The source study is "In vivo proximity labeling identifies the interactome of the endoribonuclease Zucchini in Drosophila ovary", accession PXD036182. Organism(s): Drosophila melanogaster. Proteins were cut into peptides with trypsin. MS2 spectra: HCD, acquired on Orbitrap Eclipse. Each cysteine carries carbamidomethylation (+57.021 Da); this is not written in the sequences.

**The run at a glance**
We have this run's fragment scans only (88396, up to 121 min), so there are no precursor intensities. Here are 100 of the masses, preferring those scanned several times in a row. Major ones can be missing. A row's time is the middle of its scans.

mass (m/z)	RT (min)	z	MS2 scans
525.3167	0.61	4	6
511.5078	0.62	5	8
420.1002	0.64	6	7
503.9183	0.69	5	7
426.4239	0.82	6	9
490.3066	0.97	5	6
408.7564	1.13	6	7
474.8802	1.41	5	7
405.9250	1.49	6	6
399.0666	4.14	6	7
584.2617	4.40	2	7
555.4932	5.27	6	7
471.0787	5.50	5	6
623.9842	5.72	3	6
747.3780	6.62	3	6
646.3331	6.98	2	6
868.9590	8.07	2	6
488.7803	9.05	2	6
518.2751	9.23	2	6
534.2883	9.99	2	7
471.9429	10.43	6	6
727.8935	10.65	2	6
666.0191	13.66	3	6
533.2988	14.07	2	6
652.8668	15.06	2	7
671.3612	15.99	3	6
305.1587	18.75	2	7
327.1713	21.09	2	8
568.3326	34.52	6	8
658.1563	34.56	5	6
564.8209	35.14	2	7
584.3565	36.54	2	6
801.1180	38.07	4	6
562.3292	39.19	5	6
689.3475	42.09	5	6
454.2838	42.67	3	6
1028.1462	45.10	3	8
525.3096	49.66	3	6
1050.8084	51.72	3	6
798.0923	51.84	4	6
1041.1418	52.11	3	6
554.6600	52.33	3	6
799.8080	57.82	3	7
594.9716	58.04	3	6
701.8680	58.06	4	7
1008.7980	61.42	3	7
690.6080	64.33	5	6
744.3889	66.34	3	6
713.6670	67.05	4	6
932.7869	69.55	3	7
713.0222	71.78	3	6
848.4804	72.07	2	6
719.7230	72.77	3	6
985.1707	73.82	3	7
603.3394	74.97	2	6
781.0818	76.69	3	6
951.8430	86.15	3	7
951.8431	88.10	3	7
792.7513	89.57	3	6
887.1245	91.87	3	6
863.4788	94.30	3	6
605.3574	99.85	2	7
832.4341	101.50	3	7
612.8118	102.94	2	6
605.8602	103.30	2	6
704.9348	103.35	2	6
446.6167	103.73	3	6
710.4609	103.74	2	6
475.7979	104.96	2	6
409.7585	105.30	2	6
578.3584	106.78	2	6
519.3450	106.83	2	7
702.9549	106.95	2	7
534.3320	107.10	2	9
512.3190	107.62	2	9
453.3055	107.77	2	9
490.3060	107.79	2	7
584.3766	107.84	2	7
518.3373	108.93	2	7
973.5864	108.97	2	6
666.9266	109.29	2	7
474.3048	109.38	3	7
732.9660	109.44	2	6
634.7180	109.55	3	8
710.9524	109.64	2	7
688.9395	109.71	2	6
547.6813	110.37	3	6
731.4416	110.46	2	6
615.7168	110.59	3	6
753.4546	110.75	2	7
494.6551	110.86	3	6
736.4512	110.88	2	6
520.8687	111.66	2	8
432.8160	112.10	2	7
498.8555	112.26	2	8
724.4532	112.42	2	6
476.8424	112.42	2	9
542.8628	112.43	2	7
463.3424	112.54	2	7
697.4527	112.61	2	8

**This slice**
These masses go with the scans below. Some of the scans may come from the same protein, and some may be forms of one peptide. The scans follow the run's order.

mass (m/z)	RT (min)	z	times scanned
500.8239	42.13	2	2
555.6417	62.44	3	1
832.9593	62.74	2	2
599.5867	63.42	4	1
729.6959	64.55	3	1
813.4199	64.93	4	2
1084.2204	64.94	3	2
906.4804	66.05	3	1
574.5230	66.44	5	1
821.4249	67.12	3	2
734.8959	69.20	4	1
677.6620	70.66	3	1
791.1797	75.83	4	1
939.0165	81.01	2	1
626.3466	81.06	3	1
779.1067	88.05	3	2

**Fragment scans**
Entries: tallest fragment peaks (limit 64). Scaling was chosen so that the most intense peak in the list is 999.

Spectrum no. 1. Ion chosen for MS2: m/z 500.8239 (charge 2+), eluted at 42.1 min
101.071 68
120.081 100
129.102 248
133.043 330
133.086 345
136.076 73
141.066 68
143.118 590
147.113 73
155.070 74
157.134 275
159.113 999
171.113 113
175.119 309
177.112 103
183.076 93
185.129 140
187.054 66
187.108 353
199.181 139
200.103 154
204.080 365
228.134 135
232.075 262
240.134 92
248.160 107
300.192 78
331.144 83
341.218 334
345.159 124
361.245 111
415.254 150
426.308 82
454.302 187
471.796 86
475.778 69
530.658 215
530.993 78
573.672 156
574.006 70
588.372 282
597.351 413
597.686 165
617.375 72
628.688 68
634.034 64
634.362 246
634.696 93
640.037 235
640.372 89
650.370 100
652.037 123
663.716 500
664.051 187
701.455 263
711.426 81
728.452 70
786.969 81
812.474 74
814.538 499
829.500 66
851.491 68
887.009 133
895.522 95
ID: SVLINIITK
P(correct): 0.99
Protein: Proteasome subunit beta type-1 (Prosbeta6, P40304)
Annotation: y1-H2O = 129.102, y1 = 147.113, a2 = 159.113, b2 = 187.108, y2 = 248.160, b3 = 300.192, int. LIN = 341.218, y3 = 361.245, int. LINI = 454.302, y5 = 588.372, y6 = 701.455, y7 = 814.538

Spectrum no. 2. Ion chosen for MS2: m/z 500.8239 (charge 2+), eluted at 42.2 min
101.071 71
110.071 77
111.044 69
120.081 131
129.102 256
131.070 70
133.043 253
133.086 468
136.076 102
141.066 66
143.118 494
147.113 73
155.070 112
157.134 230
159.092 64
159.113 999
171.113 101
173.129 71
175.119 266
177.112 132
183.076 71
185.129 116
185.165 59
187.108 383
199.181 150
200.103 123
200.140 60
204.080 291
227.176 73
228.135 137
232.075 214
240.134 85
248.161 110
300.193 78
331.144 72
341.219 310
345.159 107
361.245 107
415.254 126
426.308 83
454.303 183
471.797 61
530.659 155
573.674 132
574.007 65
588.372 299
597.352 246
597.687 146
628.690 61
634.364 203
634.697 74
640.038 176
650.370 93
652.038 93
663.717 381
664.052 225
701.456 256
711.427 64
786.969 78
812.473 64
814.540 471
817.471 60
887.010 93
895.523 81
Same precursor as scan 1 and at about the same time. Recurring here: scan 1's b2, b3, y1, y2, y3, y5, y6 and y7.
ID: SVLINIITK
P(correct): 0.99
Protein: Proteasome subunit beta type-1 (Prosbeta6, P40304)
Annotation: y1-H2O = 129.102, y1 = 147.113, a2 = 159.113, b2 = 187.108, y2 = 248.161, b3 = 300.193, int. LIN = 341.219, y3 = 361.245, int. LINI = 454.303, y5 = 588.372, y6 = 701.456, y7 = 814.540

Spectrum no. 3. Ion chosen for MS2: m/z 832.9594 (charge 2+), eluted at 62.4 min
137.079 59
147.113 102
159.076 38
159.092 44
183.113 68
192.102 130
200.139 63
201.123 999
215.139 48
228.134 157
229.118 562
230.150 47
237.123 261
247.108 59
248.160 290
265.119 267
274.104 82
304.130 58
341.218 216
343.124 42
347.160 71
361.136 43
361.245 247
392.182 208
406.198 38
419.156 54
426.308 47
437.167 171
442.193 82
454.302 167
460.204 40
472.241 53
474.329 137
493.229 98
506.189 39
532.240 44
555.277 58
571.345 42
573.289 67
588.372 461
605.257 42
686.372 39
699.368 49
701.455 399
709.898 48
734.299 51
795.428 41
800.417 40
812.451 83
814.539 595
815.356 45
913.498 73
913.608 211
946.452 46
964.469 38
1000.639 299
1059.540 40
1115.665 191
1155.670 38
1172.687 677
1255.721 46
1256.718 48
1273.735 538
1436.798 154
Compared with scan 1, the neutral mass is about 664.27 Da heavier. Recurring here: that scan's y1, y2, y3, y5, y6 and y7. Shifted by that mass: scan 1's b3 to 964.469 (b9 here).
ID: DIYTGDSVLINIITK
P(correct): 0.99
Protein: Proteasome subunit beta type-1 (Prosbeta6, P40304)
Annotation: y1 = 147.113, int. TG = 159.076, int. IN-CO = 200.139, a2 = 201.123, int. IT = 215.139, int. IN = 228.134, b2 = 229.118, y2-H2O = 230.150, int. YT-CO = 237.123, int. YT-H2O = 247.108, y2 = 248.160, int. YT = 265.119, int. TGD = 274.104, int. LIN = 341.218, int. TGDS = 361.136, y3 = 361.245, b3 = 392.182, int. YTGD = 437.167, int. LINI = 454.302, y4 = 474.329, b4 = 493.229, b5-H2O = 532.240, y5-NH3 = 571.345, y5 = 588.372, y6 = 701.455, y13-H2O 2+ = 709.898, b7-H2O = 734.299, y7 = 814.539, y8 = 913.608, b9-H2O = 946.452, b9 = 964.469, y9 = 1000.639, b10-H2O = 1059.540, y10 = 1115.665, y11-NH3 = 1155.670, y11 = 1172.687, y12-H2O = 1255.721, y12-NH3 = 1256.718, y12 = 1273.735, y13 = 1436.798

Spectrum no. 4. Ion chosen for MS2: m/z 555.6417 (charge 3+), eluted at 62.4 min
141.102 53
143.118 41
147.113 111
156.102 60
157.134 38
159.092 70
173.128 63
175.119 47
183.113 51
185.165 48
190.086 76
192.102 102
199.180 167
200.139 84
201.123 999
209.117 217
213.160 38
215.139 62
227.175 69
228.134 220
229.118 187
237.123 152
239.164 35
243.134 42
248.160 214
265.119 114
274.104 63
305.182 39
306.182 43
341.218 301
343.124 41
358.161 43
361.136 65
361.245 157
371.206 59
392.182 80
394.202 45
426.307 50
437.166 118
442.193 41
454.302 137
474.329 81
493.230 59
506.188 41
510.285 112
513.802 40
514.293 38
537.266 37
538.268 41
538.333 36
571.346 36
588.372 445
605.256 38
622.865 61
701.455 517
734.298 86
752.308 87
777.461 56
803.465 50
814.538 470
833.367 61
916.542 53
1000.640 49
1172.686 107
Same neutral mass as scan 3, in a different charge state and at about the same time. Recurring here: that scan's y2, y3, y4, y5, y6, y7, y9 and y11.
ID: DIYTGDSVLINIITK
P(correct): 0.99
Protein: Proteasome subunit beta type-1 (Prosbeta6, P40304)
Annotation: y1 = 147.113, int. VL-CO = 185.165, int. LI-CO = 199.180, int. IN-CO = 200.139, a2 = 201.123, int. VL = 213.160, int. IT = 215.139, int. LI = 227.175, int. IN = 228.134, b2 = 229.118, int. YT-CO = 237.123, y2 = 248.160, int. YT = 265.119, int. TGD = 274.104, int. LIN = 341.218, int. TGDS = 361.136, y3 = 361.245, b3 = 392.182, int. YTGD = 437.166, int. LINI = 454.302, y4 = 474.329, b4 = 493.230, y5-NH3 = 571.346, y5 = 588.372, y6 = 701.455, b7-H2O = 734.298, b7 = 752.308, y7 = 814.538, b8-H2O = 833.367, y9 = 1000.640, y11 = 1172.686

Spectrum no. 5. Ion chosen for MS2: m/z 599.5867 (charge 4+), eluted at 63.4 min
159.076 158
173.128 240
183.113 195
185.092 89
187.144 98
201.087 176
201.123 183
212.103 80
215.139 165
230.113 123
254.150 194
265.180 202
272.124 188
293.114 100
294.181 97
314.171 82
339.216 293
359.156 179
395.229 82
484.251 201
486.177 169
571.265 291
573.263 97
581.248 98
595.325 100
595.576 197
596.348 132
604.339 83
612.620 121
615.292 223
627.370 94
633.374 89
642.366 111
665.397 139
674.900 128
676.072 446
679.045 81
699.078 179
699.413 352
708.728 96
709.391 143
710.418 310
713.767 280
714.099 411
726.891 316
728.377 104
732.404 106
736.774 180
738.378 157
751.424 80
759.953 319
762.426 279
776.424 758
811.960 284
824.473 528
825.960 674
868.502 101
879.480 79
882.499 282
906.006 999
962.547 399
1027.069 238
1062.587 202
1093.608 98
ID: LSAAEIYEVALRLKESGVATFK
P(correct): 0.99
Protein: Protein Bride of doubletime (Bdbt, Q9VDE4)
Annotation: a2 = 173.128, b2-H2O = 183.113, b2 = 201.123, int. SAA-H2O = 212.103, int. SAA = 230.113, b3-H2O = 254.150, int. AAE = 272.124, y2 = 294.181, int. AEI = 314.171, int. SAAE = 359.156, y3 = 395.229, p-NH3 4+ = 595.325, p-NH3 4+ isotope = 595.576, y16 3+ = 604.339, y12 2+ = 674.900, y19 3+ = 708.728, y7 = 709.391, y13 2+ = 710.418, y20 3+ = 732.404, y14 2+ = 759.953, y15 2+ = 824.473, y16 2+ = 906.006, y17 2+ = 962.547, y18 2+ = 1027.069, y19 2+ = 1062.587

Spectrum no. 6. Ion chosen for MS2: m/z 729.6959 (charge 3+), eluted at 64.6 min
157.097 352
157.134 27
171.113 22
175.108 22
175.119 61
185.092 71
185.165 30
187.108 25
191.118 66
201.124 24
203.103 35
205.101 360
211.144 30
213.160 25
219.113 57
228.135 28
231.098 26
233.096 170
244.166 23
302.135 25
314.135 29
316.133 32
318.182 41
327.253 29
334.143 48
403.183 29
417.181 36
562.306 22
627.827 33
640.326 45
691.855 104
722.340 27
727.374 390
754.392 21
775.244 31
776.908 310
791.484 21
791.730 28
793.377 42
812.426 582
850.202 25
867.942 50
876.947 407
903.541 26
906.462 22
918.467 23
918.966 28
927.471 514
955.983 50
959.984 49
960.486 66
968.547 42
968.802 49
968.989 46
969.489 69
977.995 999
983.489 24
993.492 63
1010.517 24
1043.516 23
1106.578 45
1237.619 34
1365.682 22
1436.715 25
ID: TMTTEAVAQMLSIAMYNRR
P(correct): 0.99
Protein: Proteasome subunit beta type-1 (Prosbeta6, P40304)
Annotation: int. AV = 171.113, int. TT-CO = 175.108, y1 = 175.119, int. TT-H2O = 185.092, int. LS = 201.124, int. TT = 203.103, a2 = 205.101, int. TE = 231.098, b2 = 233.096, int. TEA = 302.135, b3-H2O = 316.133, b3 = 334.143, int. TTEA = 403.183, b4-H2O = 417.181, y9 2+ = 562.306, y10 2+ = 627.827, y11 2+ = 691.855, y5-NH3 = 722.340, y12 2+ = 727.374, y13 2+ = 776.908, y6-NH3 = 793.377, y14 2+ = 812.426, y15-H2O 2+ = 867.942, y15 2+ = 876.947, y7-NH3 = 906.462, y16-H2O 2+ = 918.467, y16-NH3 2+ = 918.966, y16 2+ = 927.471, y17-H2O 2+ = 968.989, y17-NH3 2+ = 969.489, y17 2+ = 977.995, y8-NH3 = 993.492, y8 = 1010.517, y18 2+ = 1043.516, y9-NH3 = 1106.578, y10-NH3 = 1237.619, y11-NH3 = 1365.682, y12-NH3 = 1436.715

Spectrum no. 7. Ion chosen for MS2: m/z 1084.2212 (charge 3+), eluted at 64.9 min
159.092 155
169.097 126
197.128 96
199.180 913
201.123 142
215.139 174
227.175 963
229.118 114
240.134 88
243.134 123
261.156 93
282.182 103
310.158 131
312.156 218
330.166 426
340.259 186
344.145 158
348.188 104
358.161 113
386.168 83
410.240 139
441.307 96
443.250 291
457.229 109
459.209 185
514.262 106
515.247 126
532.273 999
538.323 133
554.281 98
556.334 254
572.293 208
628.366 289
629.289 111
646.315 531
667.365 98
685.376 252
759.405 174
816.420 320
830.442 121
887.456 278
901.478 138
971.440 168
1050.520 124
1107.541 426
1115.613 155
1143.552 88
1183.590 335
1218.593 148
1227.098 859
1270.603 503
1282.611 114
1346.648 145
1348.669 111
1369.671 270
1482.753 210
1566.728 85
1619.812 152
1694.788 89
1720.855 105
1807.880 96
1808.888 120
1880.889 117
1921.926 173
ID: LILTDLEPALQYCTHLVYGYAGINPSSNK
P(correct): 0.95
Protein: Chitinase-like protein Idgf4 (Idgf4, Q9W303)
Annotation: int. PA = 169.097, int. LT-H2O = 197.128, a2 = 199.180, int. DL-CO = 201.123, int. LT = 215.139, b2 = 227.175, int. DL = 229.118, int. LE = 243.134, y2 = 261.156, int. PAL = 282.182, int. LTD-H2O = 312.156, int. LTD = 330.166, b3 = 340.259, y3 = 348.188, int. DLE = 358.161, int. NPSS = 386.168, int. PALQ = 410.240, b4 = 441.307, int. ILTD = 443.250, int. TDLE = 459.209, y5-H2O = 514.262, y5-NH3 = 515.247, y5 = 532.273, b5-H2O = 538.323, b5 = 556.334, y6-NH3 = 629.289, y6 = 646.315, y7 = 759.405, y8 = 816.420, y9 = 887.456, y10 = 1050.520, y11 = 1107.541, y22-NH3 2+ = 1218.593, y22 2+ = 1227.098, y12 = 1270.603, y23-H2O 2+ = 1282.611, y13 = 1369.671, y14 = 1482.753, y15 = 1619.812, y16 = 1720.855, y17 = 1880.889

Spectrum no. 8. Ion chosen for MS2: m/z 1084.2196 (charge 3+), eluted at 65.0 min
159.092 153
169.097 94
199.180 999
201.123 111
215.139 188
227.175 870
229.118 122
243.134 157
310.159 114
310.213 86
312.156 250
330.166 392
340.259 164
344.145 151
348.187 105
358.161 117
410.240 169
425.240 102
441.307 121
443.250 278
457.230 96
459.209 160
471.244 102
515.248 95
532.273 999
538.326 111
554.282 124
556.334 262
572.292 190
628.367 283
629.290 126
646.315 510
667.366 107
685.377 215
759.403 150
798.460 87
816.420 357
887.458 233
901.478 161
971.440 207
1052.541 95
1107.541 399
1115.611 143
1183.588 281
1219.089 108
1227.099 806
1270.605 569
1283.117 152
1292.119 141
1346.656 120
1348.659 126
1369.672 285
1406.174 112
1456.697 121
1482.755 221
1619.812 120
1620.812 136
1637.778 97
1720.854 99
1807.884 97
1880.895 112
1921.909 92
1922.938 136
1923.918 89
Same precursor as scan 7 and at about the same time. Recurring here: scan 7's y11, y12, y13, y14, y15, y16, y17 and y22 2+.
ID: LILTDLEPALQYCTHLVYGYAGINPSSNK
P(correct): 0.95
Protein: Chitinase-like protein Idgf4 (Idgf4, Q9W303)
Annotation: int. PA = 169.097, a2 = 199.180, int. DL-CO = 201.123, int. LT = 215.139, b2 = 227.175, int. DL = 229.118, int. LE = 243.134, int. LTD-H2O = 312.156, int. LTD = 330.166, b3 = 340.259, y3 = 348.187, int. DLE = 358.161, int. PALQ = 410.240, b4 = 441.307, int. ILTD = 443.250, int. TDLE = 459.209, y5-NH3 = 515.248, y5 = 532.273, b5-H2O = 538.326, b5 = 556.334, y6-NH3 = 629.290, y6 = 646.315, y7 = 759.403, b7 = 798.460, y8 = 816.420, y9 = 887.458, y11 = 1107.541, y22 2+ = 1227.099, y12 = 1270.605, y23-NH3 2+ = 1283.117, y13 = 1369.672, y14 = 1482.755, y15 = 1619.812, y15 isotope = 1620.812, y16 = 1720.854, y17 = 1880.895

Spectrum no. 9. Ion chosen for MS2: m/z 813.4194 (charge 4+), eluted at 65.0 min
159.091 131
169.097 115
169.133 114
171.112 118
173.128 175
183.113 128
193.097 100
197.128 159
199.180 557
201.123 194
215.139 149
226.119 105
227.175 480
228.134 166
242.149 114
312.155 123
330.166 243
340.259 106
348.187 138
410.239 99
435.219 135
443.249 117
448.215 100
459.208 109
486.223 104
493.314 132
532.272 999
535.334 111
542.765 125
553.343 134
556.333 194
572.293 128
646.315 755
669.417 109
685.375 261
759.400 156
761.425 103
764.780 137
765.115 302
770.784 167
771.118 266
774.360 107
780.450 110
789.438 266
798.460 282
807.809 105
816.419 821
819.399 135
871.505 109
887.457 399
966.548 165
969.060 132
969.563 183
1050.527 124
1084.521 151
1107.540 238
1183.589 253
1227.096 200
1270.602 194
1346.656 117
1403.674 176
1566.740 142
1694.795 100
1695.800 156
The same neutral mass as scan 7, in a different charge state and at about the same time. Shared peaks include scan 7's y6, y7, y8, y9, y10, y11, y12 and y22 2+.
ID: LILTDLEPALQYCTHLVYGYAGINPSSNK
P(correct): 0.99
Protein: Chitinase-like protein Idgf4 (Idgf4, Q9W303)
Annotation: int. PA = 169.097, int. GI = 171.112, int. LT-H2O = 197.128, a2 = 199.180, int. LT = 215.139, b2 = 227.175, int. IN = 228.134, int. LQ = 242.149, int. LTD-H2O = 312.155, int. LTD = 330.166, b3 = 340.259, y3 = 348.187, int. PALQ = 410.239, y4 = 435.219, int. ILTD = 443.249, int. TDLE = 459.208, y5 = 532.272, b5 = 556.333, y6 = 646.315, b6 = 669.417, y7 = 759.400, b7-H2O = 780.450, b7 = 798.460, y8 = 816.419, y9 = 887.457, b9 = 966.548, y10 = 1050.527, y11 = 1107.540, y22 2+ = 1227.096, y12 = 1270.602

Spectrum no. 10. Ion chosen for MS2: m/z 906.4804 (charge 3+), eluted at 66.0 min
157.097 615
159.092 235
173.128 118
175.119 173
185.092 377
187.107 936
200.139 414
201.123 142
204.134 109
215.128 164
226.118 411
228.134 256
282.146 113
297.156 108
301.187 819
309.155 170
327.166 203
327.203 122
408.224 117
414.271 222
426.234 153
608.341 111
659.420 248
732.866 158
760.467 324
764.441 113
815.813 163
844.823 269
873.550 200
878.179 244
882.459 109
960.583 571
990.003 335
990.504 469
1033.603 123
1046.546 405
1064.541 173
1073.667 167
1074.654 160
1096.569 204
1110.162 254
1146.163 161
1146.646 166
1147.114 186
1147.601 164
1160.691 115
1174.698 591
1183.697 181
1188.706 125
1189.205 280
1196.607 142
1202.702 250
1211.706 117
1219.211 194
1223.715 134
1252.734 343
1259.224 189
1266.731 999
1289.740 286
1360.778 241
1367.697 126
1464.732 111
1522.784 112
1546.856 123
ID: LSPQTVLGSAGCWADTLSLTGSIKVR
P(correct): 0.99
Protein: Proteasome subunit beta type-1 (Prosbeta6, P40304)
Annotation: W immonium = 159.092, a2 = 173.128, y1 = 175.119, b2 = 201.123, int. PQT-H2O = 309.155, int. PQT = 327.166, b4-H2O = 408.224, b4 = 426.234, b6-H2O = 608.341, y6 = 659.420, y7 = 760.467, y8 = 873.550, y16 2+ = 882.459, y9 = 960.583, y19 2+ = 990.003, y19 2+ isotope = 990.504, y20 2+ = 1046.546, y10 = 1073.667, y12 = 1289.740, y13 = 1360.778, y14 = 1546.856

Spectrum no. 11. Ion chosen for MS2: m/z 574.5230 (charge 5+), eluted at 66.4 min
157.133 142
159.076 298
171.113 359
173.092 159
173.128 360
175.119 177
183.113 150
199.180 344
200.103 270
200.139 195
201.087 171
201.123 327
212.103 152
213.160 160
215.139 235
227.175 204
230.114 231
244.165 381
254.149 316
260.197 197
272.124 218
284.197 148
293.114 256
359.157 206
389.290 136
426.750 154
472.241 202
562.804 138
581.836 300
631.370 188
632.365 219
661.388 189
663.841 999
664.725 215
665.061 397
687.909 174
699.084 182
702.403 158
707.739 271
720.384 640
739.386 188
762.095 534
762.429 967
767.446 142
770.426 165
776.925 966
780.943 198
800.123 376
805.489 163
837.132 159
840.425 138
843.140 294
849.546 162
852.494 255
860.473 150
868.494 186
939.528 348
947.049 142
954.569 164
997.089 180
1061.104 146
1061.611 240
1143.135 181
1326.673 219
Relative to scan 5, this peptide measures about 473.26 Da heavier. Recurring here: that scan's b2. Shifted by that mass, divided by the ion's charge: that scan's y2 to 767.446 (y6 here), y3 to 868.494 (y7 here), y13 2+ to 947.049 (y17 2+ here), y15 2+ to 1061.104 (y19 2+ here), y16 3+ to 762.095 (y20 3+ here).
ID: LSAAEIYEVALRLKESGVATFKTFPK
P(correct): 0.90
Protein: Protein Bride of doubletime (Bdbt, Q9VDE4)
Annotation: a2 = 173.128, b2-H2O = 183.113, b2 = 201.123, int. SAA-H2O = 212.103, int. SAA = 230.114, y2 = 244.165, b3-H2O = 254.149, int. AAE = 272.124, int. VAL = 284.197, int. SAAE = 359.157, b5 = 472.241, y18 3+ = 664.725, y18 3+ isotope = 665.061, y19 3+ = 707.739, y20 3+ = 762.095, y20 3+ isotope = 762.429, y6 = 767.446, y7 = 868.494, y8 = 939.528, y17 2+ = 947.049, y19 2+ = 1061.104, y19 2+ isotope = 1061.611

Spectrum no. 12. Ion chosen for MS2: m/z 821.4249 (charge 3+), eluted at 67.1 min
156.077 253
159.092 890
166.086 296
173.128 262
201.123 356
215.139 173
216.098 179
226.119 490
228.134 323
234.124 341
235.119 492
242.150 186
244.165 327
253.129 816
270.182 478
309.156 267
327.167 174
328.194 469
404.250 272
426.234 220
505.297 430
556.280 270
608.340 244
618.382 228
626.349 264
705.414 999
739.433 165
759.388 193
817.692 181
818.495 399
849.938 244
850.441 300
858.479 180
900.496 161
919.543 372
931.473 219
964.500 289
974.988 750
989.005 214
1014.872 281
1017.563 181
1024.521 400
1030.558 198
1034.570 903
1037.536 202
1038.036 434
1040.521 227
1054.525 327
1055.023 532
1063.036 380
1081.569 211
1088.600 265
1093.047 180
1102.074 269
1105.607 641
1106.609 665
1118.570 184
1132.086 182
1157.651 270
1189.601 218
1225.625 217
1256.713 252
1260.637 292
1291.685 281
Against scan 10, this peptide measures about 255.17 Da lighter. The peaks in common include scan 10's b2 and b4. Shifted by that mass: that scan's y6 to 404.250 (y4 here), y7 to 505.297 (y5 here), y8 to 618.382 (y6 here), y9 to 705.414 (y7 here), y10 to 818.495 (y8 here).
ID: LSPQTVLGSAGCWADTLSLTGSIK
P(correct): 0.99
Protein: Proteasome subunit beta type-1 (Prosbeta6, P40304)
Annotation: W immonium = 159.092, a2 = 173.128, b2 = 201.123, int. GSA = 216.098, a3 = 270.182, int. PQT-H2O = 309.156, int. PQT = 327.167, y4 = 404.250, b4 = 426.234, y5 = 505.297, b6-H2O = 608.340, y6 = 618.382, b6 = 626.349, y7 = 705.414, b7 = 739.433, y8 = 818.495, y9 = 919.543, y10 = 1034.570, y11 = 1105.607, y11 isotope = 1106.609, y12 = 1291.685

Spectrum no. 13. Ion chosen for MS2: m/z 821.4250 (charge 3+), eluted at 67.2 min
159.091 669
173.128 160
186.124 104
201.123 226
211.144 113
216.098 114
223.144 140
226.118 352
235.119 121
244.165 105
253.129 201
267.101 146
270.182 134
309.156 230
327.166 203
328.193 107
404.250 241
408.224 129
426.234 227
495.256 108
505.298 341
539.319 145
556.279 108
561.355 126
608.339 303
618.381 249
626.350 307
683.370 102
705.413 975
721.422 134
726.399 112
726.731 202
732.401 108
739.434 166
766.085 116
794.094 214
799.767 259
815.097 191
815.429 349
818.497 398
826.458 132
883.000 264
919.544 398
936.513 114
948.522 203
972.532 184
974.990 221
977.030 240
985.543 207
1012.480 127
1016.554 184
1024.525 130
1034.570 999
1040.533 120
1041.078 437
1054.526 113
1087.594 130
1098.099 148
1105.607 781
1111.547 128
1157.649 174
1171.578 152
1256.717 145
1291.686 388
Same precursor as scan 12 and at about the same time. Recurring here: scan 12's y5, y6, y7, y8, y9, y10, y11 and y12.
ID: LSPQTVLGSAGCWADTLSLTGSIK
P(correct): 0.99
Protein: Proteasome subunit beta type-1 (Prosbeta6, P40304)
Annotation: W immonium = 159.091, a2 = 173.128, b2 = 201.123, int. GSA = 216.098, int. PQ = 226.118, a3 = 270.182, int. PQT-H2O = 309.156, int. PQT = 327.166, y4 = 404.250, b4-H2O = 408.224, b4 = 426.234, y5 = 505.298, int. PQTVL = 539.319, b6-H2O = 608.339, y6 = 618.381, b6 = 626.350, y7 = 705.413, b7-H2O = 721.422, b7 = 739.434, y8 = 818.497, y9 = 919.544, b10-H2O = 936.513, y10-H2O = 1016.554, y10 = 1034.570, y11-H2O = 1087.594, y11 = 1105.607, b12 = 1171.578, y12 = 1291.686

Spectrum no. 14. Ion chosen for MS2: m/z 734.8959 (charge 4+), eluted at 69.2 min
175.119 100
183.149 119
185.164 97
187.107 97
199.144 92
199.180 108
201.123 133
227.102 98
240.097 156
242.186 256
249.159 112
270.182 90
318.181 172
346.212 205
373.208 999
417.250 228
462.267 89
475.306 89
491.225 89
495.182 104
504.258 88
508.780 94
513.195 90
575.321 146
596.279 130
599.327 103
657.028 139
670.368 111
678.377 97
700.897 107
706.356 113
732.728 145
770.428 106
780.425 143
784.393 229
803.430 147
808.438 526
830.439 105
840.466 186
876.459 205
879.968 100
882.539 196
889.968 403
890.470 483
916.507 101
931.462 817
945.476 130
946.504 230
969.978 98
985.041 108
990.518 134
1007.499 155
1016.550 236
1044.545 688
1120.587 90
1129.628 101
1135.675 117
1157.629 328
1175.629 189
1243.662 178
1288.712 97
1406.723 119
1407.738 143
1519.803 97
ID: VDAVRGGEFILYGGNVLGKFEELVPEK at M+1
P(correct): 0.90
Protein: LD43819p (Dmel\CG1416, Q9V9Q4)
Annotation: y3 2+ = 187.107, int. PE = 227.102, int. VLG = 270.182, y3 = 373.208, b8 = 784.393, y15 2+ = 808.438, y16 2+ = 889.968, y16 2+ isotope = 890.470, b9 = 931.462, y17 2+ = 946.504, y8 = 990.518, a10 = 1016.550, b10 = 1044.545, a11 = 1129.628, b11 = 1157.629, y10 = 1175.629, y11 = 1288.712

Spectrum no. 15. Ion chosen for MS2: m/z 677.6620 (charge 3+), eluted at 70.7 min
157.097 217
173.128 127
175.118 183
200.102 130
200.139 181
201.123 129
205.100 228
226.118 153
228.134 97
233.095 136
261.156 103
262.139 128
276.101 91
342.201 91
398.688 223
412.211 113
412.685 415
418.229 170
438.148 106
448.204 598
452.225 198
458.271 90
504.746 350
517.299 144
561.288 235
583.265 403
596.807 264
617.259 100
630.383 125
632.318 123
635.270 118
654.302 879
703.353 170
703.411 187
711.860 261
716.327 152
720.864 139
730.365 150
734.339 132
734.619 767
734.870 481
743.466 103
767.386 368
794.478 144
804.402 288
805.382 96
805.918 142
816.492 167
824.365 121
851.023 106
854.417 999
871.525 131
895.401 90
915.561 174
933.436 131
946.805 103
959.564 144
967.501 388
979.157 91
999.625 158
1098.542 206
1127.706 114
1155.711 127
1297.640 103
Relative to scan 6, the neutral mass is about 156.10 Da lighter. Shared peaks include scan 6's b2 and y1. Moved by the same mass: scan 6's y8 to 854.417 (y7 here).
ID: TMTTEAVAQMLSIAMYNR
P(correct): 0.99
Protein: Proteasome subunit beta type-1 (Prosbeta6, P40304)
Annotation: y1 = 175.118, a2 = 205.100, b2 = 233.095, y3 = 452.225, y4 = 583.265, b6-H2O = 617.259, b6 = 635.270, y5 = 654.302, b7-H2O = 716.327, b7 = 734.339, y6 = 767.386, b8 = 805.382, y7 = 854.417, b9 = 933.436, y8 = 967.501, y9 = 1098.542, y11 = 1297.640

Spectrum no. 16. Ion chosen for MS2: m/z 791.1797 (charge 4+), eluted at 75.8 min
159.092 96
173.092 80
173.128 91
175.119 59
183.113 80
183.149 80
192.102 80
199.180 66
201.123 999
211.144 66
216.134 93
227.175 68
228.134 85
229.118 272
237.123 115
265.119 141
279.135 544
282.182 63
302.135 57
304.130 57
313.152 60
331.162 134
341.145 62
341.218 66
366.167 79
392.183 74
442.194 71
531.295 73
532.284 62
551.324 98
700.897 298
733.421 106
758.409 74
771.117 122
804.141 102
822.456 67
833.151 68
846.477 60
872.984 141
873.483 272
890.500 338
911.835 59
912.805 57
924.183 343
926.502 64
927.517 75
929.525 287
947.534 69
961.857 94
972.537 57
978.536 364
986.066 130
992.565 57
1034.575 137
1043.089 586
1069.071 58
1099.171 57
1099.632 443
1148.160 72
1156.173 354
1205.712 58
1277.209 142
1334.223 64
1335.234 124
ID: DIYTGDSVLINIITKDGIEVRTLTLRQD
P(correct): 0.99
Protein: Proteasome subunit beta type-1 (Prosbeta6, P40304)
Annotation: int. LI-CO = 199.180, a2 = 201.123, int. LI = 227.175, int. IN = 228.134, b2 = 229.118, int. YT-CO = 237.123, int. YT = 265.119, int. DSV = 302.135, int. LIN = 341.218, b3 = 392.183, y4 = 531.295, y9 2+ = 551.324, y12 2+ = 700.897, y19 3+ = 733.421, y13 2+ = 758.409, y20 3+ = 771.117, y21 3+ = 804.141, y14 2+ = 822.456, y22 3+ = 833.151, y7 = 846.477, y15 2+ = 872.984, y15 2+ isotope = 873.483, y24 3+ = 890.500, y25 3+ = 924.183, y16 2+ = 929.525, y26 3+ = 978.536, y17 2+ = 986.066, y18-NH3 2+ = 1034.575, y18 2+ = 1043.089, y19 2+ = 1099.632, y20 2+ = 1156.173, y21 2+ = 1205.712

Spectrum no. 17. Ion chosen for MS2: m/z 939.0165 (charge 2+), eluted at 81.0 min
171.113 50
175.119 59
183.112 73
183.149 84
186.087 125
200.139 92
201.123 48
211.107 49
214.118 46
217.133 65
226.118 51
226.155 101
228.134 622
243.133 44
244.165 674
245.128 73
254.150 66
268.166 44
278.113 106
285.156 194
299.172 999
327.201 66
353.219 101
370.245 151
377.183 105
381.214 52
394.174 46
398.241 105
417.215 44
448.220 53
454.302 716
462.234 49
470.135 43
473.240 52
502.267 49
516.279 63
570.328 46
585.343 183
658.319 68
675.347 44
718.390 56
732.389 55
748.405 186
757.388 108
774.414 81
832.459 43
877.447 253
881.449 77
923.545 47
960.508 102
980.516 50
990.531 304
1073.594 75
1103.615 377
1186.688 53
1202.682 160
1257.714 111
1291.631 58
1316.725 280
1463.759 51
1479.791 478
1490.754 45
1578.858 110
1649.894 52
ID: INAVYNVLLEYMPLPK
P(correct): 0.99
Protein: Apoptosis inhibitor 5 homolog (cass, Q9V431)
Annotation: int. AV = 171.113, int. NA = 186.087, a2 = 200.139, b2-NH3 = 211.107, int. NV = 214.118, y2-H2O = 226.155, b2 = 228.134, int. LE = 243.133, y2 = 244.165, int. YN = 278.113, int. NAV = 285.156, b3 = 299.172, int. NVL = 327.201, a4 = 370.245, int. VYN = 377.183, b4-NH3 = 381.214, b4 = 398.241, int. NAVY = 448.220, y4 = 454.302, y5 = 585.343, b6-NH3 = 658.319, b6 = 675.347, y6 = 748.405, b7-NH3 = 757.388, b7 = 774.414, y7 = 877.447, y8 = 990.531, y9 = 1103.615, y10 = 1202.682, y11 = 1316.725, y12 = 1479.791, y13 = 1578.858, y14 = 1649.894

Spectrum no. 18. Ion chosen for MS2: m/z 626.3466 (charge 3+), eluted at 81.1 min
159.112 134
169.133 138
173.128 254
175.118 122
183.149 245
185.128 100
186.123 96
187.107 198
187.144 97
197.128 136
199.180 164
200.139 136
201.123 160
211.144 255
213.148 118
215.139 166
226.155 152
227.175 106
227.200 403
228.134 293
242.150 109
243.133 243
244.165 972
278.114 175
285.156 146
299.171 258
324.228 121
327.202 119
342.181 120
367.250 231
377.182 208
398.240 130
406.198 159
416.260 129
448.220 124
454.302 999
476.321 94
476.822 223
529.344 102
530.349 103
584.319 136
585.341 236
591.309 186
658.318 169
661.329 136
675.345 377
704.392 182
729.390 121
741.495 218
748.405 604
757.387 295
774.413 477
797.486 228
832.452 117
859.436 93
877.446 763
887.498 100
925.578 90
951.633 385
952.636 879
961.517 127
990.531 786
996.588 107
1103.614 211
Same neutral mass as scan 17, in a different charge state and at about the same time. The peaks in common include that scan's b7, y2, y4, y5, y6, y7, y8 and y9.
ID: INAVYNVLLEYMPLPK
P(correct): 0.99
Protein: Apoptosis inhibitor 5 homolog (cass, Q9V431)
Annotation: int. PL-CO = 183.149, int. LL-CO = 199.180, a2 = 200.139, int. PL = 211.144, int. LE-CO = 215.139, y2-H2O = 226.155, int. LL = 227.175, b2 = 228.134, int. LE = 243.133, y2 = 244.165, int. YN = 278.114, int. NAV = 285.156, b3 = 299.171, int. NVL = 327.202, int. MPL = 342.181, int. VYN = 377.182, b4 = 398.240, int. LEY = 406.198, int. NAVY = 448.220, y4 = 454.302, y5 = 585.341, b6-NH3 = 658.318, b6 = 675.345, y6 = 748.405, b7-NH3 = 757.387, b7 = 774.413, y7-H2O = 859.436, y7 = 877.446, b8 = 887.498, y8 = 990.531, y9 = 1103.614

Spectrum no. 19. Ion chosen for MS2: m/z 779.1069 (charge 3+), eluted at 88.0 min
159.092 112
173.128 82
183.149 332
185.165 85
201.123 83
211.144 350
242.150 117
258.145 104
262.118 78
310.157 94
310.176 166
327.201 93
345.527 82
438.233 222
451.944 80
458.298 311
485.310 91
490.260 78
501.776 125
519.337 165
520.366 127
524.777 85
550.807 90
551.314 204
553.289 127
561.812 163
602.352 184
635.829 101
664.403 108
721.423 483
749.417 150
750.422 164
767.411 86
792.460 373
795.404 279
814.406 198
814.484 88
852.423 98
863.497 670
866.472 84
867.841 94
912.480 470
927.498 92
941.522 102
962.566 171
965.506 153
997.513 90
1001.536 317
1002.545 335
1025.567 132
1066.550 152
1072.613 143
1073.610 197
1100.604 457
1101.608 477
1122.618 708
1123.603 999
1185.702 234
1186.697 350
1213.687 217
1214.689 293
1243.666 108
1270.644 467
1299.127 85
ID: FWRPLIMGVIPIYFGSPTIK
P(correct): 0.90
Protein: Alpha-(1,3)-fucosyltransferase B (FucTB, Q9VLC1)
Annotation: W immonium = 159.092, y4 = 458.298, b3 = 490.260, b9 2+ = 550.807, y10 2+ = 561.812, y6 = 602.352, y7 = 749.417, y8 = 912.480, b7-NH3 = 927.498, b8 = 1001.536, b8 isotope = 1002.545, y9 = 1025.567, a9 = 1072.613, b9 = 1100.604, b9 isotope = 1101.608, y10 = 1122.618, a10 = 1185.702, b10 = 1213.687, b10 isotope = 1214.689

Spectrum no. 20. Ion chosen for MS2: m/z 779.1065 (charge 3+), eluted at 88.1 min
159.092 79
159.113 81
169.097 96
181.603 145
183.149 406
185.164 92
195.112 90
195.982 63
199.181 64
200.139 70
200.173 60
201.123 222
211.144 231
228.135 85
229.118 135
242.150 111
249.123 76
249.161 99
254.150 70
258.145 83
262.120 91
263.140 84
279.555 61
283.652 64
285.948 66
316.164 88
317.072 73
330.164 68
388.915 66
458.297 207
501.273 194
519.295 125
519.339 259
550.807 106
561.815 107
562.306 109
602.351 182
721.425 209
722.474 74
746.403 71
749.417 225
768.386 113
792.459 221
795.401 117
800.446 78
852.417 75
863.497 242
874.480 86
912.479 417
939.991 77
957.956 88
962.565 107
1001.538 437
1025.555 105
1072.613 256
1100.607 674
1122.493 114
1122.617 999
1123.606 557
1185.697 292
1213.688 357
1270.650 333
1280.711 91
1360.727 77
Same precursor as scan 19 and at about the same time. Shared peaks include scan 19's b9 2+, b10, y4, y6, y7, y8, y10 and y10 2+.
ID: FWRPLIMGVIPIYFGSPTIK
P(correct): 0.90
Protein: Alpha-(1,3)-fucosyltransferase B (FucTB, Q9VLC1)
Annotation: W immonium = 159.092, y4 = 458.297, b8 2+ = 501.273, b9 2+ = 550.807, y10 2+ = 561.815, y6 = 602.351, y7 = 749.417, y8 = 912.479, b8 = 1001.538, a9 = 1072.613, b9 = 1100.607, y10 = 1122.617, a10 = 1185.697, b10 = 1213.688

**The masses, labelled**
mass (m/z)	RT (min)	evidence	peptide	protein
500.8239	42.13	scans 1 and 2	SVLINIITK	Prosbeta6
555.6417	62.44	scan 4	DIYTGDSVLINIITK	Prosbeta6
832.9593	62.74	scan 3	DIYTGDSVLINIITK	Prosbeta6
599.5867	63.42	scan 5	LSAAEIYEVALRLKESGVATFK	Bdbt
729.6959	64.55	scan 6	TMTTEAVAQMLSIAMYNRR	Prosbeta6
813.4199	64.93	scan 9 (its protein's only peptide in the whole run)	LILTDLEPALQYCTHLVYGYAGINPSSNK	Idgf4 (rests on one peptide)
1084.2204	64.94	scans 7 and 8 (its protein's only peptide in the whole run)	LILTDLEPALQYCTHLVYGYAGINPSSNK	Idgf4 (rests on one peptide)
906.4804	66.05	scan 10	LSPQTVLGSAGCWADTLSLTGSIKVR	Prosbeta6
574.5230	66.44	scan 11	LSAAEIYEVALRLKESGVATFKTFPK	Bdbt
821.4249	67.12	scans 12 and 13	LSPQTVLGSAGCWADTLSLTGSIK	Prosbeta6
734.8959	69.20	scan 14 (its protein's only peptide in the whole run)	VDAVRGGEFILYGGNVLGKFEELVPEK at M+1	LD43819p (Q9V9Q4) (rests on one peptide)
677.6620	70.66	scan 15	TMTTEAVAQMLSIAMYNR	Prosbeta6
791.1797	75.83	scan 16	DIYTGDSVLINIITKDGIEVRTLTLRQD	Prosbeta6
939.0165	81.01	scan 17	INAVYNVLLEYMPLPK	cass
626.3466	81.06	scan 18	INAVYNVLLEYMPLPK	cass
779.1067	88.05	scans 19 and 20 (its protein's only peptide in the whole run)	FWRPLIMGVIPIYFGSPTIK	FucTB (rests on one peptide)

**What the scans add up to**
- Scans 1, 2, 3, 4, 6, 10, 12, 13, 15 and 16: 7 peptides of Proteasome subunit beta type-1 (Prosbeta6, P40304). These scans cover residues 66-91, 102-120 and 208-235 of its 235 residues.
- Scans 5 and 11: 2 peptides of Protein Bride of doubletime (Bdbt, Q9VDE4). These scans cover residues 126-151 of its 286 residues.